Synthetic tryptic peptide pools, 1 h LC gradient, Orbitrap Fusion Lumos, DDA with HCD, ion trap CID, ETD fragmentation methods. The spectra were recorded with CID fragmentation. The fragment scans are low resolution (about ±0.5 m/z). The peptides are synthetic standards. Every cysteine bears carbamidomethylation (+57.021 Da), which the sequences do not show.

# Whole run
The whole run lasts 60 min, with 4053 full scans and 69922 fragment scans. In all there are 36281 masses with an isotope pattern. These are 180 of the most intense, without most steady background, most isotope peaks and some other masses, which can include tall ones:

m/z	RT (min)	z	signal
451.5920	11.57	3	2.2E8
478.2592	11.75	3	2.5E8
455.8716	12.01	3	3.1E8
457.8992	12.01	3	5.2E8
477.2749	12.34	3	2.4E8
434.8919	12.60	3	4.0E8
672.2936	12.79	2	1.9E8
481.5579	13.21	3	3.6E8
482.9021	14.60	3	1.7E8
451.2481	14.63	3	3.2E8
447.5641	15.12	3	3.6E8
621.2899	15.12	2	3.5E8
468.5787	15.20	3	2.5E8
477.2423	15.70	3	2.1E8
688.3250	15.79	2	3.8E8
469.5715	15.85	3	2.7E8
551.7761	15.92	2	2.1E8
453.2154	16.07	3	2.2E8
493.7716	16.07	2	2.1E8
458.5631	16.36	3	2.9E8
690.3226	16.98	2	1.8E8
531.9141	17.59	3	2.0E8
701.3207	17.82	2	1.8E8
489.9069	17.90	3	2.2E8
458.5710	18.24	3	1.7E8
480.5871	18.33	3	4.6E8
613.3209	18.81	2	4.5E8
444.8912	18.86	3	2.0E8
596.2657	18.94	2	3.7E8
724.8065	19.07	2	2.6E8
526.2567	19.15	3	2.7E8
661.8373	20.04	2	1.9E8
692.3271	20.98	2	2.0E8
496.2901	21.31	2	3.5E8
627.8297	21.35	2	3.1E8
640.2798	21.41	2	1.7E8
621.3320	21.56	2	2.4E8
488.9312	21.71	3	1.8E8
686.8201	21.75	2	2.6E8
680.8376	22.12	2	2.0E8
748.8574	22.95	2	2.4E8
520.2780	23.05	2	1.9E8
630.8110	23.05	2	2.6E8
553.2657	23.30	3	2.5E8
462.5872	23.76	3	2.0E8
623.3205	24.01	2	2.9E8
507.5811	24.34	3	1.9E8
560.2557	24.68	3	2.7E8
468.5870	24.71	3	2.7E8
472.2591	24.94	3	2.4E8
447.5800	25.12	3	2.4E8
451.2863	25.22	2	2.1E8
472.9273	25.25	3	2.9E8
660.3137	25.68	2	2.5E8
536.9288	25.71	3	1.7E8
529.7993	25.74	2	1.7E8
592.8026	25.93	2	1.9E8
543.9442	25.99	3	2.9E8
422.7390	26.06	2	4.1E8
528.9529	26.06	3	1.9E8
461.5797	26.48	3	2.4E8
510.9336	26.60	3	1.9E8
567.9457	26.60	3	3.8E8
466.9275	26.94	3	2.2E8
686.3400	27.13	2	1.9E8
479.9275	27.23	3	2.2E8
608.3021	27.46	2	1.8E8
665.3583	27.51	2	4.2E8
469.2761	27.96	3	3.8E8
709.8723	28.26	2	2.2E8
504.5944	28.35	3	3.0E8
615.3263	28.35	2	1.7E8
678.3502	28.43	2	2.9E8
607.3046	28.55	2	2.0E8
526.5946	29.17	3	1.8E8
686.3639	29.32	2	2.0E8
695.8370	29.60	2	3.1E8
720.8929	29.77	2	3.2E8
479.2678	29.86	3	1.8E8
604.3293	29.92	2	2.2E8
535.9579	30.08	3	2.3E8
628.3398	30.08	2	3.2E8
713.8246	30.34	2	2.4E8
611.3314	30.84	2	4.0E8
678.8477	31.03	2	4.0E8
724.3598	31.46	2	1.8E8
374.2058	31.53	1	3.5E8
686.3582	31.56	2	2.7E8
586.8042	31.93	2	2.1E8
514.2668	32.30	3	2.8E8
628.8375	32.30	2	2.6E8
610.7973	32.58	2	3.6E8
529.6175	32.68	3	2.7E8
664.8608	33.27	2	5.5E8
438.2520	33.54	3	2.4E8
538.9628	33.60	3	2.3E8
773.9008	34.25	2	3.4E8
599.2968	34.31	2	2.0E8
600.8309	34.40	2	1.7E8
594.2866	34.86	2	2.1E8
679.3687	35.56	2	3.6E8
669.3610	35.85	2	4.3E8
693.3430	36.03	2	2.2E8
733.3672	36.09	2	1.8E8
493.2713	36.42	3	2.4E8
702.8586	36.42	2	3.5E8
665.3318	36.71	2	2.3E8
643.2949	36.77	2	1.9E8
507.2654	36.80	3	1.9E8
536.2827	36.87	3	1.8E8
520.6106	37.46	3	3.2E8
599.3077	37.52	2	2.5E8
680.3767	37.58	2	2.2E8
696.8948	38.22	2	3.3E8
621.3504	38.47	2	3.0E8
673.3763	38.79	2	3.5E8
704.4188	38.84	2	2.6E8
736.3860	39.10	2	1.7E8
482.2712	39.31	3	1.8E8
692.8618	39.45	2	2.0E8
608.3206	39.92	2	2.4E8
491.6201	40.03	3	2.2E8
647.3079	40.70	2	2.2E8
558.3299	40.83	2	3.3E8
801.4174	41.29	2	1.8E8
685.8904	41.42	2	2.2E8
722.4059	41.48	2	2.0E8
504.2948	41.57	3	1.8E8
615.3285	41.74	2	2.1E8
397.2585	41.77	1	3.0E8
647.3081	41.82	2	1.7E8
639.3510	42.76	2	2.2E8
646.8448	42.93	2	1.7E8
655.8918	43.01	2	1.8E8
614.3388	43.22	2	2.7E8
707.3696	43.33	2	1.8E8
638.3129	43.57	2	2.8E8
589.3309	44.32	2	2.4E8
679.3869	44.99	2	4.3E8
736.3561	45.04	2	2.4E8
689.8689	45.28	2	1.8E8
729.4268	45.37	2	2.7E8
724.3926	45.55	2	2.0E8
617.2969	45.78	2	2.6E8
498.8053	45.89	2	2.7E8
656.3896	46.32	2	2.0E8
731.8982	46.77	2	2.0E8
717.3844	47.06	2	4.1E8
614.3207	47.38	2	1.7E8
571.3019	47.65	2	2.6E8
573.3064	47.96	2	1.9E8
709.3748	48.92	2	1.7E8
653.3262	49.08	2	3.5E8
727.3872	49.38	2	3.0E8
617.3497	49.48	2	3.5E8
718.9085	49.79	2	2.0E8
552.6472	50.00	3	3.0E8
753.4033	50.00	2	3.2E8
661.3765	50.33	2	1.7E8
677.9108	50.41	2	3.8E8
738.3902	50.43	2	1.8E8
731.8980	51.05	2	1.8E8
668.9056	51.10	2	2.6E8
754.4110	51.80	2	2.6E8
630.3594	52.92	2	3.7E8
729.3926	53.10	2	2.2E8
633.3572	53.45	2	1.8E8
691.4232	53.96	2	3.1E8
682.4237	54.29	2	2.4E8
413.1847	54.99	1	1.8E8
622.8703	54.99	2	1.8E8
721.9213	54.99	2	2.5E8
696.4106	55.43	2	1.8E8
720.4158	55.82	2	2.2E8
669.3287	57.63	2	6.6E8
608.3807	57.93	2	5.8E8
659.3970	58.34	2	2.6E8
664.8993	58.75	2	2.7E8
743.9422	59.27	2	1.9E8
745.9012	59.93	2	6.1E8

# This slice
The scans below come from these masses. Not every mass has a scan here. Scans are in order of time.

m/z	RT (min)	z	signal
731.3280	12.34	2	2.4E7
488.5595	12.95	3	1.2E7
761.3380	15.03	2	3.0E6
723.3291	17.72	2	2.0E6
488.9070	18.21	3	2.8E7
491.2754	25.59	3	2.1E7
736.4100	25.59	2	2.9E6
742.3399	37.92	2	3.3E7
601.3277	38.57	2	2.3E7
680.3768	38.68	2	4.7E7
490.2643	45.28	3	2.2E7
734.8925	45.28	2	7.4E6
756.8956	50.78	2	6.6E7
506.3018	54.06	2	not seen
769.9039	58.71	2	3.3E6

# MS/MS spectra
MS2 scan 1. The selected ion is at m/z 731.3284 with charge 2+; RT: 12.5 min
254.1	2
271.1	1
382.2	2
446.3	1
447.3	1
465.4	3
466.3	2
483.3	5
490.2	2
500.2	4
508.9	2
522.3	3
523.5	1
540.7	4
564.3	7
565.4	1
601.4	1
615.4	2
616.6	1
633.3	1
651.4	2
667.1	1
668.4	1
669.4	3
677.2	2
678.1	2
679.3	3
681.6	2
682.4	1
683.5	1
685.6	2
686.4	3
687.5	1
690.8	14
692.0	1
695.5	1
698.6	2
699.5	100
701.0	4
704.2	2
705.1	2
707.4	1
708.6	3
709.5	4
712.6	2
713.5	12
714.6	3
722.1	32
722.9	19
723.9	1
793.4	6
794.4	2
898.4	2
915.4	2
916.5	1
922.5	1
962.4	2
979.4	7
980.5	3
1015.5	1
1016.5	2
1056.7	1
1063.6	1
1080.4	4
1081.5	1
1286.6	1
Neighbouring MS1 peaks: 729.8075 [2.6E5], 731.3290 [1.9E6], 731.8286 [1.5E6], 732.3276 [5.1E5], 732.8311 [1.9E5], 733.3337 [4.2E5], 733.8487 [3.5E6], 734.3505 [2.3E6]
Peak assignments: 564.3 is y4; 679.3 is y5 +D; 793.4 is y6 +N; 979.4 is y8 +GE; 1080.4 is y9 +T; 540.7 is y9++; 483.3 is b5; 669.4 is b7 +GE; 465.4 is b5-H2O; 522.3 is b6-H2O; 722.1 is precursor-H2O++; 523.5 is b6-H2O M+1; 565.4 is y4 M+1; 794.4 is y6 M+1; 980.5 is y8 M+1; 1081.5 is y9 M+1
Putative IDs:
1. VD[-18.0106]GQTGENDM[+15.9949]NKR (0.80)

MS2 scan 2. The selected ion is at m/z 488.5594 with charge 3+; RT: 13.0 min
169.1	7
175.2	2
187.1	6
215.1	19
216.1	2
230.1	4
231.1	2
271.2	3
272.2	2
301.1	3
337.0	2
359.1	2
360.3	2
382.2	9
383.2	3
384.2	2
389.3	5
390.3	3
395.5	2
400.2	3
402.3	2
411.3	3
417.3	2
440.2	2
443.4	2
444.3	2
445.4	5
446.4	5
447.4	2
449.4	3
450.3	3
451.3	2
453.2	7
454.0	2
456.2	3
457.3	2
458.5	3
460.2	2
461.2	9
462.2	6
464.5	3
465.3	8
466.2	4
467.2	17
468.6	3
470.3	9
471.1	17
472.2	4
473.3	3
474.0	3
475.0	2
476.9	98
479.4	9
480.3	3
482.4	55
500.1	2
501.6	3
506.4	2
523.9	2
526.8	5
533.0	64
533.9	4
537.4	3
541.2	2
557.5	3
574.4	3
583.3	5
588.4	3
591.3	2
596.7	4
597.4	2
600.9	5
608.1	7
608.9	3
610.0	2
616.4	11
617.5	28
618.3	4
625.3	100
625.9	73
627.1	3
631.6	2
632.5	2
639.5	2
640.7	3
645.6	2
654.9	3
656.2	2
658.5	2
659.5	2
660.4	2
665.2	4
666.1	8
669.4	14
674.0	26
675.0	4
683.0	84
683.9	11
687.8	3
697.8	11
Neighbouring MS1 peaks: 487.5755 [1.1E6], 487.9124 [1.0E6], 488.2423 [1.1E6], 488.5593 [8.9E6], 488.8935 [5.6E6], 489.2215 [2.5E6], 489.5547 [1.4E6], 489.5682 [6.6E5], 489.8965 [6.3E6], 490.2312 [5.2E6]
Peak assignments: 482.4 is y8++; 533.0 is y9++ +T; 625.3 is y11++ +GQ; 683.0 is y12++ +D; 215.1 is b2 +VD; 616.4 is y11-H2O++; 674.0 is y12-H2O++; 382.2 is b4-H2O; 669.4 is b7-H2O
Putative IDs:
1. VDGQTGENDMNKR (0.99)

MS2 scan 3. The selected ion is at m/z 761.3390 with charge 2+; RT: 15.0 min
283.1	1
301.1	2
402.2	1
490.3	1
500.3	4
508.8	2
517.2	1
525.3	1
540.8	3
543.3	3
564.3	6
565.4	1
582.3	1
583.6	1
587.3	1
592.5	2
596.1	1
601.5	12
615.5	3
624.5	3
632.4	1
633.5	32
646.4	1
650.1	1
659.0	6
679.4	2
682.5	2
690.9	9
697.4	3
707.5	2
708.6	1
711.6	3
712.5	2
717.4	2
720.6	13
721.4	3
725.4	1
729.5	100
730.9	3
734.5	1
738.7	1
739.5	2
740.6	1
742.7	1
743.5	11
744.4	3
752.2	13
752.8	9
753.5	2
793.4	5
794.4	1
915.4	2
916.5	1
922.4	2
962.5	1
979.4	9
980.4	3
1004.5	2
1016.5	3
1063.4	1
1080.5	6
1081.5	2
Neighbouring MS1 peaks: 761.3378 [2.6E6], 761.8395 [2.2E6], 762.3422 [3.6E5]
Peak assignments: 564.3 is y4; 679.4 is y5 +D; 793.4 is y6 +N; 979.4 is y8 +GE; 1080.5 is y9 +T; 540.8 is y9++; 633.5 is y11++ +GQ; 690.9 is y12++ +D; 543.3 is b5; 729.5 is b7 +GE; 752.2 is precursor-H2O++; 565.4 is y4 M+1; 794.4 is y6 M+1; 980.4 is y8 M+1; 1081.5 is y9 M+1
Putative IDs:
1. [+42.0106]-VDGQTGENDM[+15.9949]NKR (0.85)

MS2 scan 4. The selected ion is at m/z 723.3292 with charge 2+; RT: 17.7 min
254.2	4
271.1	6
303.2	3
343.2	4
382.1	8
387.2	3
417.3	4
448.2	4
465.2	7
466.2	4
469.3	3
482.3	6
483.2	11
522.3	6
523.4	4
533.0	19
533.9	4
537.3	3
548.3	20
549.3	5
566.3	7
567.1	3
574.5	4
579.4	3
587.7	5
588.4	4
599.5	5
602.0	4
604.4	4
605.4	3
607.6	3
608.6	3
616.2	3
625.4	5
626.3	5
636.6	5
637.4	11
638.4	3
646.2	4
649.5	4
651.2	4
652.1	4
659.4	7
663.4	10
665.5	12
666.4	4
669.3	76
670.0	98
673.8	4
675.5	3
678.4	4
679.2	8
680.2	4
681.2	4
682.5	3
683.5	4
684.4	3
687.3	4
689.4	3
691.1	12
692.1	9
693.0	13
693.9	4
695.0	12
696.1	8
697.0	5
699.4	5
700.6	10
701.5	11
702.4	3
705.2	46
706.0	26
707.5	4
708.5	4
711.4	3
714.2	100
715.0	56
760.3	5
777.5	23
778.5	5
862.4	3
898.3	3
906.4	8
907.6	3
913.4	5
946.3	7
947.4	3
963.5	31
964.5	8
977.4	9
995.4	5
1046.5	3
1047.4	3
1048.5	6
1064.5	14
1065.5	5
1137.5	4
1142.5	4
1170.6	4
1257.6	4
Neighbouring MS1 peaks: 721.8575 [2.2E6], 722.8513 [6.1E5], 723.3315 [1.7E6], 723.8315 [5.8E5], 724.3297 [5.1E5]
Peak assignments: 303.2 is y2 +KR; 417.3 is y3 +N; 548.3 is y4 +M; 663.4 is y5 +D; 777.5 is y6 +N; 906.4 is y7 +E; 963.5 is y8 +G; 1064.5 is y9 +T; 533.0 is y9++; 254.2 is b3 +VD[-18.0106]G; 382.1 is b4 +Q; 483.2 is b5 +T; 669.3 is b7 +GE; 898.3 is b9 +ND; 1046.5 is y9-H2O; 465.2 is b5-H2O; 522.3 is b6-H2O; 714.2 is precursor-H2O++; 549.3 is y4 M+1; 778.5 is y6 M+1; 907.6 is y7 M+1; 964.5 is y8 M+1; 1065.5 is y9 M+1
Putative IDs:
1. VD[-18.0106]GQTGENDMNKR (0.85)

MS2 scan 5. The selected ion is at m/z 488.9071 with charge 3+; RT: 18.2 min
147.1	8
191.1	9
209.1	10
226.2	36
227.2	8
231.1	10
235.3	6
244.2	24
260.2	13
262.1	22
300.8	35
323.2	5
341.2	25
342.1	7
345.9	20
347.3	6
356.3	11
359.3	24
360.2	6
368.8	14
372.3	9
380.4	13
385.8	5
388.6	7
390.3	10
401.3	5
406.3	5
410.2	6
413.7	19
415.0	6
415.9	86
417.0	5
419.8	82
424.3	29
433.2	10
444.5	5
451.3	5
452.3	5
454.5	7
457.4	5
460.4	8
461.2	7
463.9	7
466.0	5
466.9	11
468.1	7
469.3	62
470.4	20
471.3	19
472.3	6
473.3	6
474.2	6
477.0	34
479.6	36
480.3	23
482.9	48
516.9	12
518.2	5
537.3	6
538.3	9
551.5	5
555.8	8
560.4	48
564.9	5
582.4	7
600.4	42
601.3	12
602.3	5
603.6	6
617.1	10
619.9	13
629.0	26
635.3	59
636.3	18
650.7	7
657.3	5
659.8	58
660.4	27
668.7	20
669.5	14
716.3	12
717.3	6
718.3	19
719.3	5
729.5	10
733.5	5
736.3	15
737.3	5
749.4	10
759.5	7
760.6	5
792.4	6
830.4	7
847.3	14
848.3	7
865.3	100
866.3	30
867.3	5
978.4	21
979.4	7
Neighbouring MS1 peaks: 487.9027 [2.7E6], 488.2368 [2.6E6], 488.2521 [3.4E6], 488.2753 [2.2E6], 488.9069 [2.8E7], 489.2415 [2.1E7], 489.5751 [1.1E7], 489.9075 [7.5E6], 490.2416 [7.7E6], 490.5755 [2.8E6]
Peak assignments: 147.1 is y1 +K; 262.1 is y2 +D; 390.3 is y3 +K; 600.4 is y5 +LP; 300.8 is y5++; 729.5 is y6 +E; 830.4 is y7 +T; 415.9 is y7++; 516.9 is y9++ +SD; 619.9 is y11++ +HS[-18.0106]; 413.7 is y11+++; 433.2 is b4; 635.3 is b6 +SD; 736.3 is b7 +T; 368.8 is b7++; 865.3 is b8 +E; 978.4 is b9 +L; 538.3 is b10++ +P; 659.8 is b12++ +KD; 469.3 is y4-H2O; 582.4 is y5-H2O; 209.1 is b2-H2O; 718.3 is b7-H2O; 847.3 is b8-H2O; 424.3 is b8-H2O++; 482.9 is precursor-H2O+++; 470.4 is y4-H2O M+1; 601.3 is y5 M+1; 636.3 is b6 M+1; 719.3 is b7-H2O M+1; 737.3 is b7 M+1; 848.3 is b8-H2O M+1; 866.3 is b8 M+1; 979.4 is b9 M+1
Putative IDs:
1. EPHS[-18.0106]SDTELPKDK (0.40)
2. E[-18.0106]PHSSDTELPKDK (0.30)
3. EPHSS[-18.0106]DTELPKDK (0.10)
4. EPHSSD[-18.0106]TELPKDK (0.05)
The peaks do not settle the modification site.

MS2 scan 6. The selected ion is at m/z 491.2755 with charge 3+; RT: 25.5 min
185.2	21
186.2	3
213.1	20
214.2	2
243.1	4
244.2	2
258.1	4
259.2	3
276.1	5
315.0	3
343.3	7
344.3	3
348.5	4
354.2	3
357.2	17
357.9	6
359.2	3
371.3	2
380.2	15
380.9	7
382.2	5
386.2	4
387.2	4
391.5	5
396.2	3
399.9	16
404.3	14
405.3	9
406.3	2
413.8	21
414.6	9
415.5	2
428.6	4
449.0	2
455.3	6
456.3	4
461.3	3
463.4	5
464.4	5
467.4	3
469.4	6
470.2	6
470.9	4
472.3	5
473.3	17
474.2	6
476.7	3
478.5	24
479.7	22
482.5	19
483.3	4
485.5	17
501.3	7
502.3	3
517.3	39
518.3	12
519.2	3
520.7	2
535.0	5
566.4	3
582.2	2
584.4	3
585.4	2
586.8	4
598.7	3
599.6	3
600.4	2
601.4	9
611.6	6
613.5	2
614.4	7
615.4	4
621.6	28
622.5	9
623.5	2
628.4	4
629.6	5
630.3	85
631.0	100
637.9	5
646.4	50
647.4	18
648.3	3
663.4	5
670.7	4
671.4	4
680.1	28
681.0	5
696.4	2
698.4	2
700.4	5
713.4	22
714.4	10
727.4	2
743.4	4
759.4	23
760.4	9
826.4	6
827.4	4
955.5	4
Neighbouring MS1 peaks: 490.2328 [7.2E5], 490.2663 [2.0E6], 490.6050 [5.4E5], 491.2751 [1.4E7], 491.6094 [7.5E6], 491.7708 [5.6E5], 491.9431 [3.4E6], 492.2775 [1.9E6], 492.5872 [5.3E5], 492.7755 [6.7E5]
Peak assignments: 276.1 is y2 +EK; 404.3 is y3 +Q; 517.3 is y4 +I; 646.4 is y5 +E; 759.4 is y6 +L; 380.2 is y6++; 630.3 is y10++; 680.1 is y11++ +V; 213.1 is b2 +LV; 455.3 is b4 +KN; 584.4 is b5 +E; 713.4 is b6 +E; 357.2 is b6++; 826.4 is b7 +L; 413.8 is b7++; 955.5 is b8 +E; 478.5 is b8++; 258.1 is y2-H2O; 386.2 is y3-H2O; 628.4 is y5-H2O; 185.2 is a2; 485.5 is precursor-H2O+++; 518.3 is y4 M+1; 647.4 is y5 M+1; 714.4 is b6 M+1; 760.4 is y6 M+1; 827.4 is b7 M+1
Putative IDs:
1. LVKNEELEIQEK (0.99)

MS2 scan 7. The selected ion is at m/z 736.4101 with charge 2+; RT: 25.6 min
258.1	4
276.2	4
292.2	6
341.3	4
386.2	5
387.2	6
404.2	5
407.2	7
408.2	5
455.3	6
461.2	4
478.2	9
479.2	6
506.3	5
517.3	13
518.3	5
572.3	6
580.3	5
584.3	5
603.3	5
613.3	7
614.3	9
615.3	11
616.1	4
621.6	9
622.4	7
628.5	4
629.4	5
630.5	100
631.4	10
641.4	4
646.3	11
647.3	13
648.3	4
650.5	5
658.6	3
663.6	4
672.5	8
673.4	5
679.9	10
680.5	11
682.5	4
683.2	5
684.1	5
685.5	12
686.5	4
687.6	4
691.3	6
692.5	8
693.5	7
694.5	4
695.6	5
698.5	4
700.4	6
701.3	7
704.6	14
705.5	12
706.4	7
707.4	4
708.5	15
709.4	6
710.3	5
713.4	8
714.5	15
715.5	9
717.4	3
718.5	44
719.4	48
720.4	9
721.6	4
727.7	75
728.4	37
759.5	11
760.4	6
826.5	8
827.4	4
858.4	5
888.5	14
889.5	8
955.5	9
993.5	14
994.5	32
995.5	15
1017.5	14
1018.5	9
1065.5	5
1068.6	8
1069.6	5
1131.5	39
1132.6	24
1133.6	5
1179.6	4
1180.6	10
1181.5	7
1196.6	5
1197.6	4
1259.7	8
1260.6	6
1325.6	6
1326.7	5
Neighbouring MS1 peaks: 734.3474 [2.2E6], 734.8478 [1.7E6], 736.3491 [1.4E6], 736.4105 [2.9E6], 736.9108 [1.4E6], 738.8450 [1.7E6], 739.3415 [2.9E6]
Same neutral mass as scan 6, in a different charge state and at about the same time. Recurring here: that scan's b8++, y2, y3, y4, y5, y6, y10++ and y11++.
Peak assignments: 276.2 is y2 +EK; 404.2 is y3 +Q; 517.3 is y4 +I; 646.3 is y5 +E; 759.5 is y6 +L; 888.5 is y7 +E; 1017.5 is y8 +E; 1131.5 is y9 +N; 1259.7 is y10 +K; 630.5 is y10++; 679.9 is y11++ +V; 341.3 is b3 +LVK; 455.3 is b4 +N; 584.3 is b5 +E; 713.4 is b6 +E; 826.5 is b7 +L; 955.5 is b8 +E; 478.2 is b8++; 1068.6 is b9 +I; 1196.6 is b10 +Q; 1325.6 is b11 +E; 258.1 is y2-H2O; 386.2 is y3-H2O; 387.2 is y3-NH3; 629.4 is y5-NH3; 1179.6 is b10-NH3; 727.7 is precursor-H2O++; 518.3 is y4 M+1; 760.4 is y6 M+1; 827.4 is b7 M+1; 889.5 is y7 M+1; 1018.5 is y8 M+1; 1069.6 is b9 M+1; 1132.6 is y9 M+1; 1197.6 is b10 M+1; 1260.6 is y10 M+1; 1326.7 is b11 M+1
Putative IDs:
1. LVKNEELEIQEK (0.99)

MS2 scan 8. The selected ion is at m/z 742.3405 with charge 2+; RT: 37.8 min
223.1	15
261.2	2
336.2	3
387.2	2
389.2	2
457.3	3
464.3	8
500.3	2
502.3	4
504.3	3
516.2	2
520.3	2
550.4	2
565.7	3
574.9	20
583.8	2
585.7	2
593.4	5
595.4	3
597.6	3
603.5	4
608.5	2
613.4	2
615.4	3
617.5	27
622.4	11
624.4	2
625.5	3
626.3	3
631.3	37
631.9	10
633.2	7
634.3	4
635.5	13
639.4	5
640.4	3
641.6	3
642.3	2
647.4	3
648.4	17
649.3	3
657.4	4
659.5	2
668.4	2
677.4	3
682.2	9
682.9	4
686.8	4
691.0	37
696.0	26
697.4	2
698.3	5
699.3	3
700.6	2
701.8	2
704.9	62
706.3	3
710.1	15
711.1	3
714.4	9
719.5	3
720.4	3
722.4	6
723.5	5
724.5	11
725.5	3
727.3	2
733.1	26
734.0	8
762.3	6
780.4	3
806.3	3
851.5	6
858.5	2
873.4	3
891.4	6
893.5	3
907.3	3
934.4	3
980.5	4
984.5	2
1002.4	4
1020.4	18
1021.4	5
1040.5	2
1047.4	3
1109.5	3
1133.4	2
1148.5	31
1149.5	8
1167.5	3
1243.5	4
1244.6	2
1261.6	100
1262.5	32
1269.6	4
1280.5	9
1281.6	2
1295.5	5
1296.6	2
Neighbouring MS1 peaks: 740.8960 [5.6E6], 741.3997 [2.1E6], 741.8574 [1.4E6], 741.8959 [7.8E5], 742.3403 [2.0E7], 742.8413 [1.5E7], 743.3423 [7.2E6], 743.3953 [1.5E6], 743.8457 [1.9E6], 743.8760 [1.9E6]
Peak assignments: 223.1 is y2 +FG; 336.2 is y3 +I; 464.3 is y4 +K; 593.4 is y5 +E; 722.4 is y6 +E; 851.5 is y7 +E; 980.5 is y8 +E; 1109.5 is y9 +E; 1269.6 is y10 +C; 635.5 is y10++; 504.3 is b4; 762.3 is b6 +EE; 891.4 is b7 +E; 1020.4 is b8 +E; 1148.5 is b9 +K; 574.9 is b9++; 1261.6 is b10 +I; 631.3 is b10++; 704.9 is b11++ +F; 873.4 is b7-H2O; 1002.4 is b8-H2O; 1243.5 is b10-H2O; 622.4 is b10-H2O++; 733.1 is precursor-H2O++; 1021.4 is b8 M+1; 1149.5 is b9 M+1; 1262.5 is b10 M+1
Putative IDs:
1. LTCEEEEEKIFG (0.99)

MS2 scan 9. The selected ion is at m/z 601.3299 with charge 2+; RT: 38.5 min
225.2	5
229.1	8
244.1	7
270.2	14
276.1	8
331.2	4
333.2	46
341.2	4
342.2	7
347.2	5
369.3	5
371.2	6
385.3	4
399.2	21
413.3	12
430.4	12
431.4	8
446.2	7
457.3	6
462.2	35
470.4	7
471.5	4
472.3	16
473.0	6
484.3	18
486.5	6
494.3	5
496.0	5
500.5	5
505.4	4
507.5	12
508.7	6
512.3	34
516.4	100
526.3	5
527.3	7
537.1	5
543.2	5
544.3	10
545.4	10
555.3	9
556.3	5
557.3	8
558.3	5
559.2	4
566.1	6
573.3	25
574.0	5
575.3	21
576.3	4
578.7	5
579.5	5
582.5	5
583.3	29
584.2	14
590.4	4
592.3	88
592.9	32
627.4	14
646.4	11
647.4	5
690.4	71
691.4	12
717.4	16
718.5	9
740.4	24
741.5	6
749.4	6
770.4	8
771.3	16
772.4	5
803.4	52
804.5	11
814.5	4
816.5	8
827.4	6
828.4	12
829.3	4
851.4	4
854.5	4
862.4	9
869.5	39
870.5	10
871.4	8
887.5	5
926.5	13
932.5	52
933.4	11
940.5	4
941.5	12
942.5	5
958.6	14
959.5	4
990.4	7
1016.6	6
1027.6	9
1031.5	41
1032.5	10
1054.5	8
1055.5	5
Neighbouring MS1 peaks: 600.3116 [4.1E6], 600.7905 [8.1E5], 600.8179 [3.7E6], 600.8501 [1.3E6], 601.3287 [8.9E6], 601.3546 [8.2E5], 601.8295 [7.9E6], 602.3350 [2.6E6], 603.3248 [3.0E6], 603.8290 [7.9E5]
Peak assignments: 276.1 is y2 +TR; 333.2 is y3 +G; 462.2 is y4 +E; 575.3 is y5 +L; 690.4 is y6 +D; 803.4 is y7 +L; 932.5 is y8 +E; 1031.5 is y9 +V; 516.4 is y9++; 270.2 is b3 +AVV; 399.2 is b4 +E; 512.3 is b5 +L; 627.4 is b6 +D; 740.4 is b7 +L; 869.5 is b8 +E; 926.5 is b9 +G; 1027.6 is b10 +T; 557.3 is y5-H2O; 507.5 is y9-H2O++; 494.3 is b5-H2O; 851.4 is b8-H2O; 371.2 is a4; 484.3 is a5; 592.3 is precursor-H2O++; 576.3 is y5 M+1; 691.4 is y6 M+1; 741.5 is b7 M+1; 804.5 is y7 M+1; 870.5 is b8 M+1; 933.4 is y8 M+1; 1032.5 is y9 M+1
Putative IDs:
1. AVVELDLEGTR (0.99)

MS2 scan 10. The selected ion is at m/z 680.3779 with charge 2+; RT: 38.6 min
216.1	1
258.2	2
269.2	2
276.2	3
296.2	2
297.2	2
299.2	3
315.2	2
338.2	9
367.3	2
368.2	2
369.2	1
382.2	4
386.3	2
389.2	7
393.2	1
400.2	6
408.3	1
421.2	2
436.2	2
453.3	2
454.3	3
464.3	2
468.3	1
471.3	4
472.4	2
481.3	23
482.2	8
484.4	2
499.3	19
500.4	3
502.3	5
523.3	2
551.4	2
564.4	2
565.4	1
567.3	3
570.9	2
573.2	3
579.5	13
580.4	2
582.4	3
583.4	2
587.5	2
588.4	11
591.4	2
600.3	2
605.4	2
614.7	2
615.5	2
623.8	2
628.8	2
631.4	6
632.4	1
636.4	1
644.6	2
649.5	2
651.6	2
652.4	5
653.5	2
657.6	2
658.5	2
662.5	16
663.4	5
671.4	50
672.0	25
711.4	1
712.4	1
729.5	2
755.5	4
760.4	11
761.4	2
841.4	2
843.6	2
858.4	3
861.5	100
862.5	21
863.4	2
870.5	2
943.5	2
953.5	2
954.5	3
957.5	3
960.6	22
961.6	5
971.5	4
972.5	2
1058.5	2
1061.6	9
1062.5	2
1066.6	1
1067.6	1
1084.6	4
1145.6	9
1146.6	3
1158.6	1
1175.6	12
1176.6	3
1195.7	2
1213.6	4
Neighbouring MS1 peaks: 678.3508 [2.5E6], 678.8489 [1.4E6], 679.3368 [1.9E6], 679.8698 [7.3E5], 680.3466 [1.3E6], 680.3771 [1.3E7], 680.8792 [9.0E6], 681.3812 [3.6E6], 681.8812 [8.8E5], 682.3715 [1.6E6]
Peak assignments: 276.2 is y2 +EK; 389.2 is y3 +L; 502.3 is y4 +I; 631.4 is y5 +E; 760.4 is y6 +E; 861.5 is y7 +T; 960.6 is y8 +V; 1061.6 is y9 +T; 1175.6 is y10 +N; 588.4 is y10++; 299.2 is b3 +LAN; 400.2 is b4 +T; 499.3 is b5 +V; 600.3 is b6 +T; 729.5 is b7 +E; 858.4 is b8 +E; 971.5 is b9 +I; 1084.6 is b10 +L; 1213.6 is b11 +E; 579.5 is y10-H2O++; 382.2 is b4-H2O; 481.3 is b5-H2O; 582.4 is b6-H2O; 841.4 is b8-NH3; 953.5 is b9-H2O; 954.5 is b9-NH3; 471.3 is a5; 671.4 is precursor-H2O++; 500.4 is b5 M+1; 632.4 is y5 M+1; 761.4 is y6 M+1; 862.5 is y7 M+1; 961.6 is y8 M+1; 972.5 is b9 M+1; 1062.5 is y9 M+1; 1176.6 is y10 M+1
Putative IDs:
1. LANTVTEEILEK (0.99)

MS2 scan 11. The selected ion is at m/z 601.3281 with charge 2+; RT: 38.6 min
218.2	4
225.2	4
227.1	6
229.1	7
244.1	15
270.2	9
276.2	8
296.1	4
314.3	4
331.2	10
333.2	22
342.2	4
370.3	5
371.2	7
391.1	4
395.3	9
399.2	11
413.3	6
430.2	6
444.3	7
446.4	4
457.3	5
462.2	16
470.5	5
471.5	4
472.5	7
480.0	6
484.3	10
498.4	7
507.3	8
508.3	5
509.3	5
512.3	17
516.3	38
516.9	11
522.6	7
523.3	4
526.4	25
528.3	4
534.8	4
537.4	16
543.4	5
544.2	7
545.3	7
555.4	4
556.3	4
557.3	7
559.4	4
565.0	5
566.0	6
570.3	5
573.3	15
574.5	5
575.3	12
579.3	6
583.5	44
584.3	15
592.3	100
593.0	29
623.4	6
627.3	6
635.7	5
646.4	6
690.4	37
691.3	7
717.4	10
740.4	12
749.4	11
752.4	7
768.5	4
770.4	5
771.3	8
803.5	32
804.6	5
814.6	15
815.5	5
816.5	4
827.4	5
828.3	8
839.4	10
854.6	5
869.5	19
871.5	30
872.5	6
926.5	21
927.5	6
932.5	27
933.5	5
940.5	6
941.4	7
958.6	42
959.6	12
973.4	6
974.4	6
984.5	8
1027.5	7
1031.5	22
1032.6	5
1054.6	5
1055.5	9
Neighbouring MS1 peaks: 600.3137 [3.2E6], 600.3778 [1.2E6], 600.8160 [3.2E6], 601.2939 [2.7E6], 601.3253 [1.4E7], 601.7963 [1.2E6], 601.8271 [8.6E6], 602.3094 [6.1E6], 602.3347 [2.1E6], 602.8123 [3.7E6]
Same precursor as scan 9 and at about the same time. The peaks in common include scan 9's y3, y4, y5, y6, y7, y8, y9 and y9++.
Peak assignments: 276.2 is y2 +TR; 333.2 is y3 +G; 462.2 is y4 +E; 575.3 is y5 +L; 690.4 is y6 +D; 803.5 is y7 +L; 932.5 is y8 +E; 1031.5 is y9 +V; 516.3 is y9++; 270.2 is b3 +AVV; 399.2 is b4 +E; 512.3 is b5 +L; 627.3 is b6 +D; 740.4 is b7 +L; 869.5 is b8 +E; 926.5 is b9 +G; 1027.5 is b10 +T; 371.2 is a4; 592.3 is precursor-H2O++; 691.3 is y6 M+1; 804.6 is y7 M+1; 927.5 is b9 M+1; 933.5 is y8 M+1; 1032.6 is y9 M+1
Putative IDs:
1. AVVELDLEGTR (0.99)

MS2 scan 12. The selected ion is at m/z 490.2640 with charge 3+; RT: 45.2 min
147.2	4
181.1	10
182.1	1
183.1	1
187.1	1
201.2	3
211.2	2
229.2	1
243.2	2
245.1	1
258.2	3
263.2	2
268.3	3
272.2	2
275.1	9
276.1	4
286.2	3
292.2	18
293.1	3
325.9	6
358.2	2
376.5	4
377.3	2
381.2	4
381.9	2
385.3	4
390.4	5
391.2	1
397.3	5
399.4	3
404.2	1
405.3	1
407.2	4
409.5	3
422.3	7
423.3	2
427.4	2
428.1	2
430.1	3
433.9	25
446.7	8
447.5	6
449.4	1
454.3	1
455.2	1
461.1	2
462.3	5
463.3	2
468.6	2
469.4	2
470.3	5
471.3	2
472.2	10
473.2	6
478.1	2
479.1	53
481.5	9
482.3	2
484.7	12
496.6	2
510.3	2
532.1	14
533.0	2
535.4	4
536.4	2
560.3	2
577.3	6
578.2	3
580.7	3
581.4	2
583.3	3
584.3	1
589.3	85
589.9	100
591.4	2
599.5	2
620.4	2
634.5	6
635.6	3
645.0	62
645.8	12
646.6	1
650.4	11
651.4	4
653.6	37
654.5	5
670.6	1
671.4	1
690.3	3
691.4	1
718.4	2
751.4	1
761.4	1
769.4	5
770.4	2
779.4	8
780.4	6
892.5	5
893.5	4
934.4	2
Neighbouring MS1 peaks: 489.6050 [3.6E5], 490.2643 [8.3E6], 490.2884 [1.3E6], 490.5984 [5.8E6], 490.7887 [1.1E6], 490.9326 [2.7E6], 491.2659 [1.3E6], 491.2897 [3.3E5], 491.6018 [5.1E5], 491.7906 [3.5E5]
Peak assignments: 147.2 is y1 +K; 422.3 is y3 +FK; 535.4 is y4 +I; 650.4 is y5 +D; 779.4 is y6 +E; 390.4 is y6++; 892.5 is y7 +L; 532.1 is y9++ +AV; 589.3 is y10++ +D; 653.6 is y11++ +Q; 292.2 is b2 +YQ; 407.2 is b3 +D; 577.3 is b5 +AV; 690.3 is b6 +L; 934.4 is b8 +ED; 258.2 is y2-NH3; 275.1 is b2-NH3 or y2; 484.7 is precursor-H2O+++; 423.3 is y3 M+1; 536.4 is y4 M+1; 578.2 is b5 M+1; 651.4 is y5 M+1; 691.4 is b6 M+1; 893.5 is y7 M+1
Putative IDs:
1. YQDAVLEDIFKK (0.99)

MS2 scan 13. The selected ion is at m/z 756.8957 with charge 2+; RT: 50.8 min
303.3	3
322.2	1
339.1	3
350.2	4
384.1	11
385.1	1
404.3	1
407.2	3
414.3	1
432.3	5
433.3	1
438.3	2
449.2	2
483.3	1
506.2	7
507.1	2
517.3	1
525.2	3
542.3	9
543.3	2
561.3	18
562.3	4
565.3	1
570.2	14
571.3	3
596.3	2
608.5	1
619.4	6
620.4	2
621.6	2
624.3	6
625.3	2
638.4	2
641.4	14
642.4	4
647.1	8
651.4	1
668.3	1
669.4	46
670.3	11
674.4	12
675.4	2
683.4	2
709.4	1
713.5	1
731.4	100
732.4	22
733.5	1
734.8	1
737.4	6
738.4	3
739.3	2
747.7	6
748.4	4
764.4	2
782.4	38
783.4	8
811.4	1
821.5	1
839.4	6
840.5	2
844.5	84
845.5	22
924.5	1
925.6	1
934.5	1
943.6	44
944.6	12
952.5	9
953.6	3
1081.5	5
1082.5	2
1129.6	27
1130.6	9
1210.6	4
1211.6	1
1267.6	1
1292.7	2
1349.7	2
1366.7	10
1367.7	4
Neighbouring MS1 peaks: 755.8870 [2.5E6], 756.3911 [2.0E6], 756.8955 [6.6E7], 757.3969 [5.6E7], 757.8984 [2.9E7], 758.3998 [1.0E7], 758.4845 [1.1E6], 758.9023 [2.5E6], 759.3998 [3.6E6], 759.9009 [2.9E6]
Peak assignments: 303.3 is y3 +GVK; 432.3 is y4 +E; 561.3 is y5 +E; 674.4 is y6 +L; 731.4 is y7 +G; 844.5 is y8 +I; 943.6 is y9 +V; 1129.6 is y10 +W; 647.1 is y11++ +Y; 1349.7 is y12 +G; 384.1 is b3 +YGY; 570.2 is b4 +W; 669.4 is b5 +V; 782.4 is b6 +I; 839.4 is b7 +G; 952.5 is b8 +L; 1081.5 is b9 +E; 1210.6 is b10 +E; 1267.6 is b11 +G; 1366.7 is b12 +V; 764.4 is b6-H2O; 542.3 is a4; 641.4 is a5; 385.1 is b3 M+1; 433.3 is y4 M+1; 562.3 is y5 M+1; 571.3 is b4 M+1; 670.3 is b5 M+1; 732.4 is y7 M+1; 783.4 is b6 M+1; 840.5 is b7 M+1; 845.5 is y8 M+1; 944.6 is y9 M+1; 953.6 is b8 M+1; 1082.5 is b9 M+1; 1130.6 is y10 M+1; 1211.6 is b10 M+1; 1367.7 is b12 M+1
Putative IDs:
1. YGYWVIGLEEGVK (0.99)

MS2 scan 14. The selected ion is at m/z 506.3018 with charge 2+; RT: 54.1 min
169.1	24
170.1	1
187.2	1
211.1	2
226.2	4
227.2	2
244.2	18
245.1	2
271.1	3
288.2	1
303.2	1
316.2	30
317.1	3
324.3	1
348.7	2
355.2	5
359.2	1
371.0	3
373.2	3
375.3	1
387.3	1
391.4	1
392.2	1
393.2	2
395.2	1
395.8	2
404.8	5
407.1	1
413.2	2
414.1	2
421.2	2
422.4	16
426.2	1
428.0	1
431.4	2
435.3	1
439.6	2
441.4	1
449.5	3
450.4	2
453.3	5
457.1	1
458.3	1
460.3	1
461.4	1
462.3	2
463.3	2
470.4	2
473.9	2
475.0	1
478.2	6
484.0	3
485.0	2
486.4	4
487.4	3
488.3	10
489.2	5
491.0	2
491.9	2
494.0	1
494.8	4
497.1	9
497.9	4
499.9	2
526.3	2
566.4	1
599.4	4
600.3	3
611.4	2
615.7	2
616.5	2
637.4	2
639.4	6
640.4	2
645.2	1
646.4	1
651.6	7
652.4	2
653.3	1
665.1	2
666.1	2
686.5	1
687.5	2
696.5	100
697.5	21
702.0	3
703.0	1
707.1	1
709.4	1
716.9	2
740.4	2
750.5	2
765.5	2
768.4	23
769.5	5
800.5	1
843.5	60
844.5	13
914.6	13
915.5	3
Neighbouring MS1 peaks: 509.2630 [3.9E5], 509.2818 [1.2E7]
Peak assignments: 244.2 is y2 +PK; 373.2 is y3 +E; 486.4 is y4 +L; 599.4 is y5 +L; 696.5 is y6 +P; 843.5 is y7 +F; 422.4 is y7++; 914.6 is y8 +A; 169.1 is b2 +PA; 316.2 is b3 +F; 413.2 is b4 +P; 526.3 is b5 +L; 639.4 is b6 +L; 768.4 is b7 +E; 226.2 is y2-H2O; 355.2 is y3-H2O; 497.1 is precursor-H2O++; 640.4 is b6 M+1; 697.5 is y6 M+1; 769.5 is b7 M+1; 844.5 is y7 M+1; 915.5 is y8 M+1
Putative IDs:
1. PAFPLLEPK (0.99)

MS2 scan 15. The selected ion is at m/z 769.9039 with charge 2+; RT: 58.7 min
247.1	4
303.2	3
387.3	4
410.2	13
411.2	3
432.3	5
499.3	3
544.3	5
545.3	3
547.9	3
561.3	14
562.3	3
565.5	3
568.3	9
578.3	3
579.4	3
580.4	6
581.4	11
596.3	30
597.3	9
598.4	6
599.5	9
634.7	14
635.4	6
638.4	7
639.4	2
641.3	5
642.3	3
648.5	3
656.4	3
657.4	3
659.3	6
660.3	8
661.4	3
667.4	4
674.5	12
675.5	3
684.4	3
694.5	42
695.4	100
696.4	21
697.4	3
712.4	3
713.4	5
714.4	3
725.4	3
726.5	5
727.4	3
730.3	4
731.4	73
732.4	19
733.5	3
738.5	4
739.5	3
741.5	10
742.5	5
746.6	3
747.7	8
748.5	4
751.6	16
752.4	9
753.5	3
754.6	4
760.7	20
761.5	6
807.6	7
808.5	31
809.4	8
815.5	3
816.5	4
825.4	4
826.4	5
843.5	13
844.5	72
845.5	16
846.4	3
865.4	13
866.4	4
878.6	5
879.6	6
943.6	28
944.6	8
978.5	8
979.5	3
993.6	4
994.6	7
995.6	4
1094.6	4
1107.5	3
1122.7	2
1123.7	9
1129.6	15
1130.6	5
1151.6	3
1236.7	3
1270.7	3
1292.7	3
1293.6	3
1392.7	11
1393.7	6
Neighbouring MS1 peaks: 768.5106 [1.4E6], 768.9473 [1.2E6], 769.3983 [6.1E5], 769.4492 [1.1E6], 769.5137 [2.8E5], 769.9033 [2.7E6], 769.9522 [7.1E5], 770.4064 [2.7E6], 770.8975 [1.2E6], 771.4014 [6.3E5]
Against scan 13, this peptide measures about 26.02 Da heavier. Recurring here: scan 13's y3, y4, y5, y6, y7, y8, y9 and y10. Moved by the same mass: that scan's b3 to 410.2, b4 to 596.3, b5 to 695.4, b6 to 808.5, b7 to 865.4.
Peak assignments: 303.2 is y3 +GVK; 432.3 is y4 +E; 561.3 is y5 +E; 674.5 is y6 +L; 731.4 is y7 +G; 844.5 is y8 +I; 943.6 is y9 +V; 1129.6 is y10 +W; 1292.7 is y11 +Y; 247.1 is b2 +[+26.0157]-YG; 410.2 is b3 +Y; 596.3 is b4 +W; 695.4 is b5 +V; 808.5 is b6 +I; 865.4 is b7 +G; 978.5 is b8 +L; 1107.5 is b9 +E; 1236.7 is b10 +E; 1392.7 is b12 +GV; 544.3 is y5-NH3; 656.4 is y6-H2O; 713.4 is y7-H2O; 826.4 is y8-H2O; 578.3 is b4-H2O; 568.3 is a4; 667.4 is a5; 760.7 is precursor-H2O++; 411.2 is b3 M+1; 562.3 is y5 M+1; 597.3 is b4 M+1; 696.4 is b5 M+1; 732.4 is y7 M+1; 809.4 is b6 M+1; 845.5 is y8 M+1; 866.4 is b7 M+1; 944.6 is y9 M+1; 979.5 is b8 M+1; 1130.6 is y10 M+1; 1393.7 is b12 M+1
Putative IDs:
1. [+26.0157]-YGYWVIGLEEGVK (0.90)

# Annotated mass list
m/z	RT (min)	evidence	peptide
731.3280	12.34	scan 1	VD[-18.0106]GQTGENDM[+15.9949]NKR (uncertain)
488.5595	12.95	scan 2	VDGQTGENDMNKR
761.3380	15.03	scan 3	[+42.0106]-VDGQTGENDM[+15.9949]NKR
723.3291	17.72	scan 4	VD[-18.0106]GQTGENDMNKR
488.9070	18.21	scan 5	EPHS[-18.0106]SDTELPKDK (site uncertain)
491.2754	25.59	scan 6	LVKNEELEIQEK
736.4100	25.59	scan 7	LVKNEELEIQEK
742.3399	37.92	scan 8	LTCEEEEEKIFG
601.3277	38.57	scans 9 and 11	AVVELDLEGTR
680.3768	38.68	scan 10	LANTVTEEILEK
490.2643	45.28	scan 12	YQDAVLEDIFKK
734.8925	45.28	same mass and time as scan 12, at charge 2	YQDAVLEDIFKK
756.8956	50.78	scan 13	YGYWVIGLEEGVK
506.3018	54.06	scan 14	PAFPLLEPK
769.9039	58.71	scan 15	[+26.0157]-YGYWVIGLEEGVK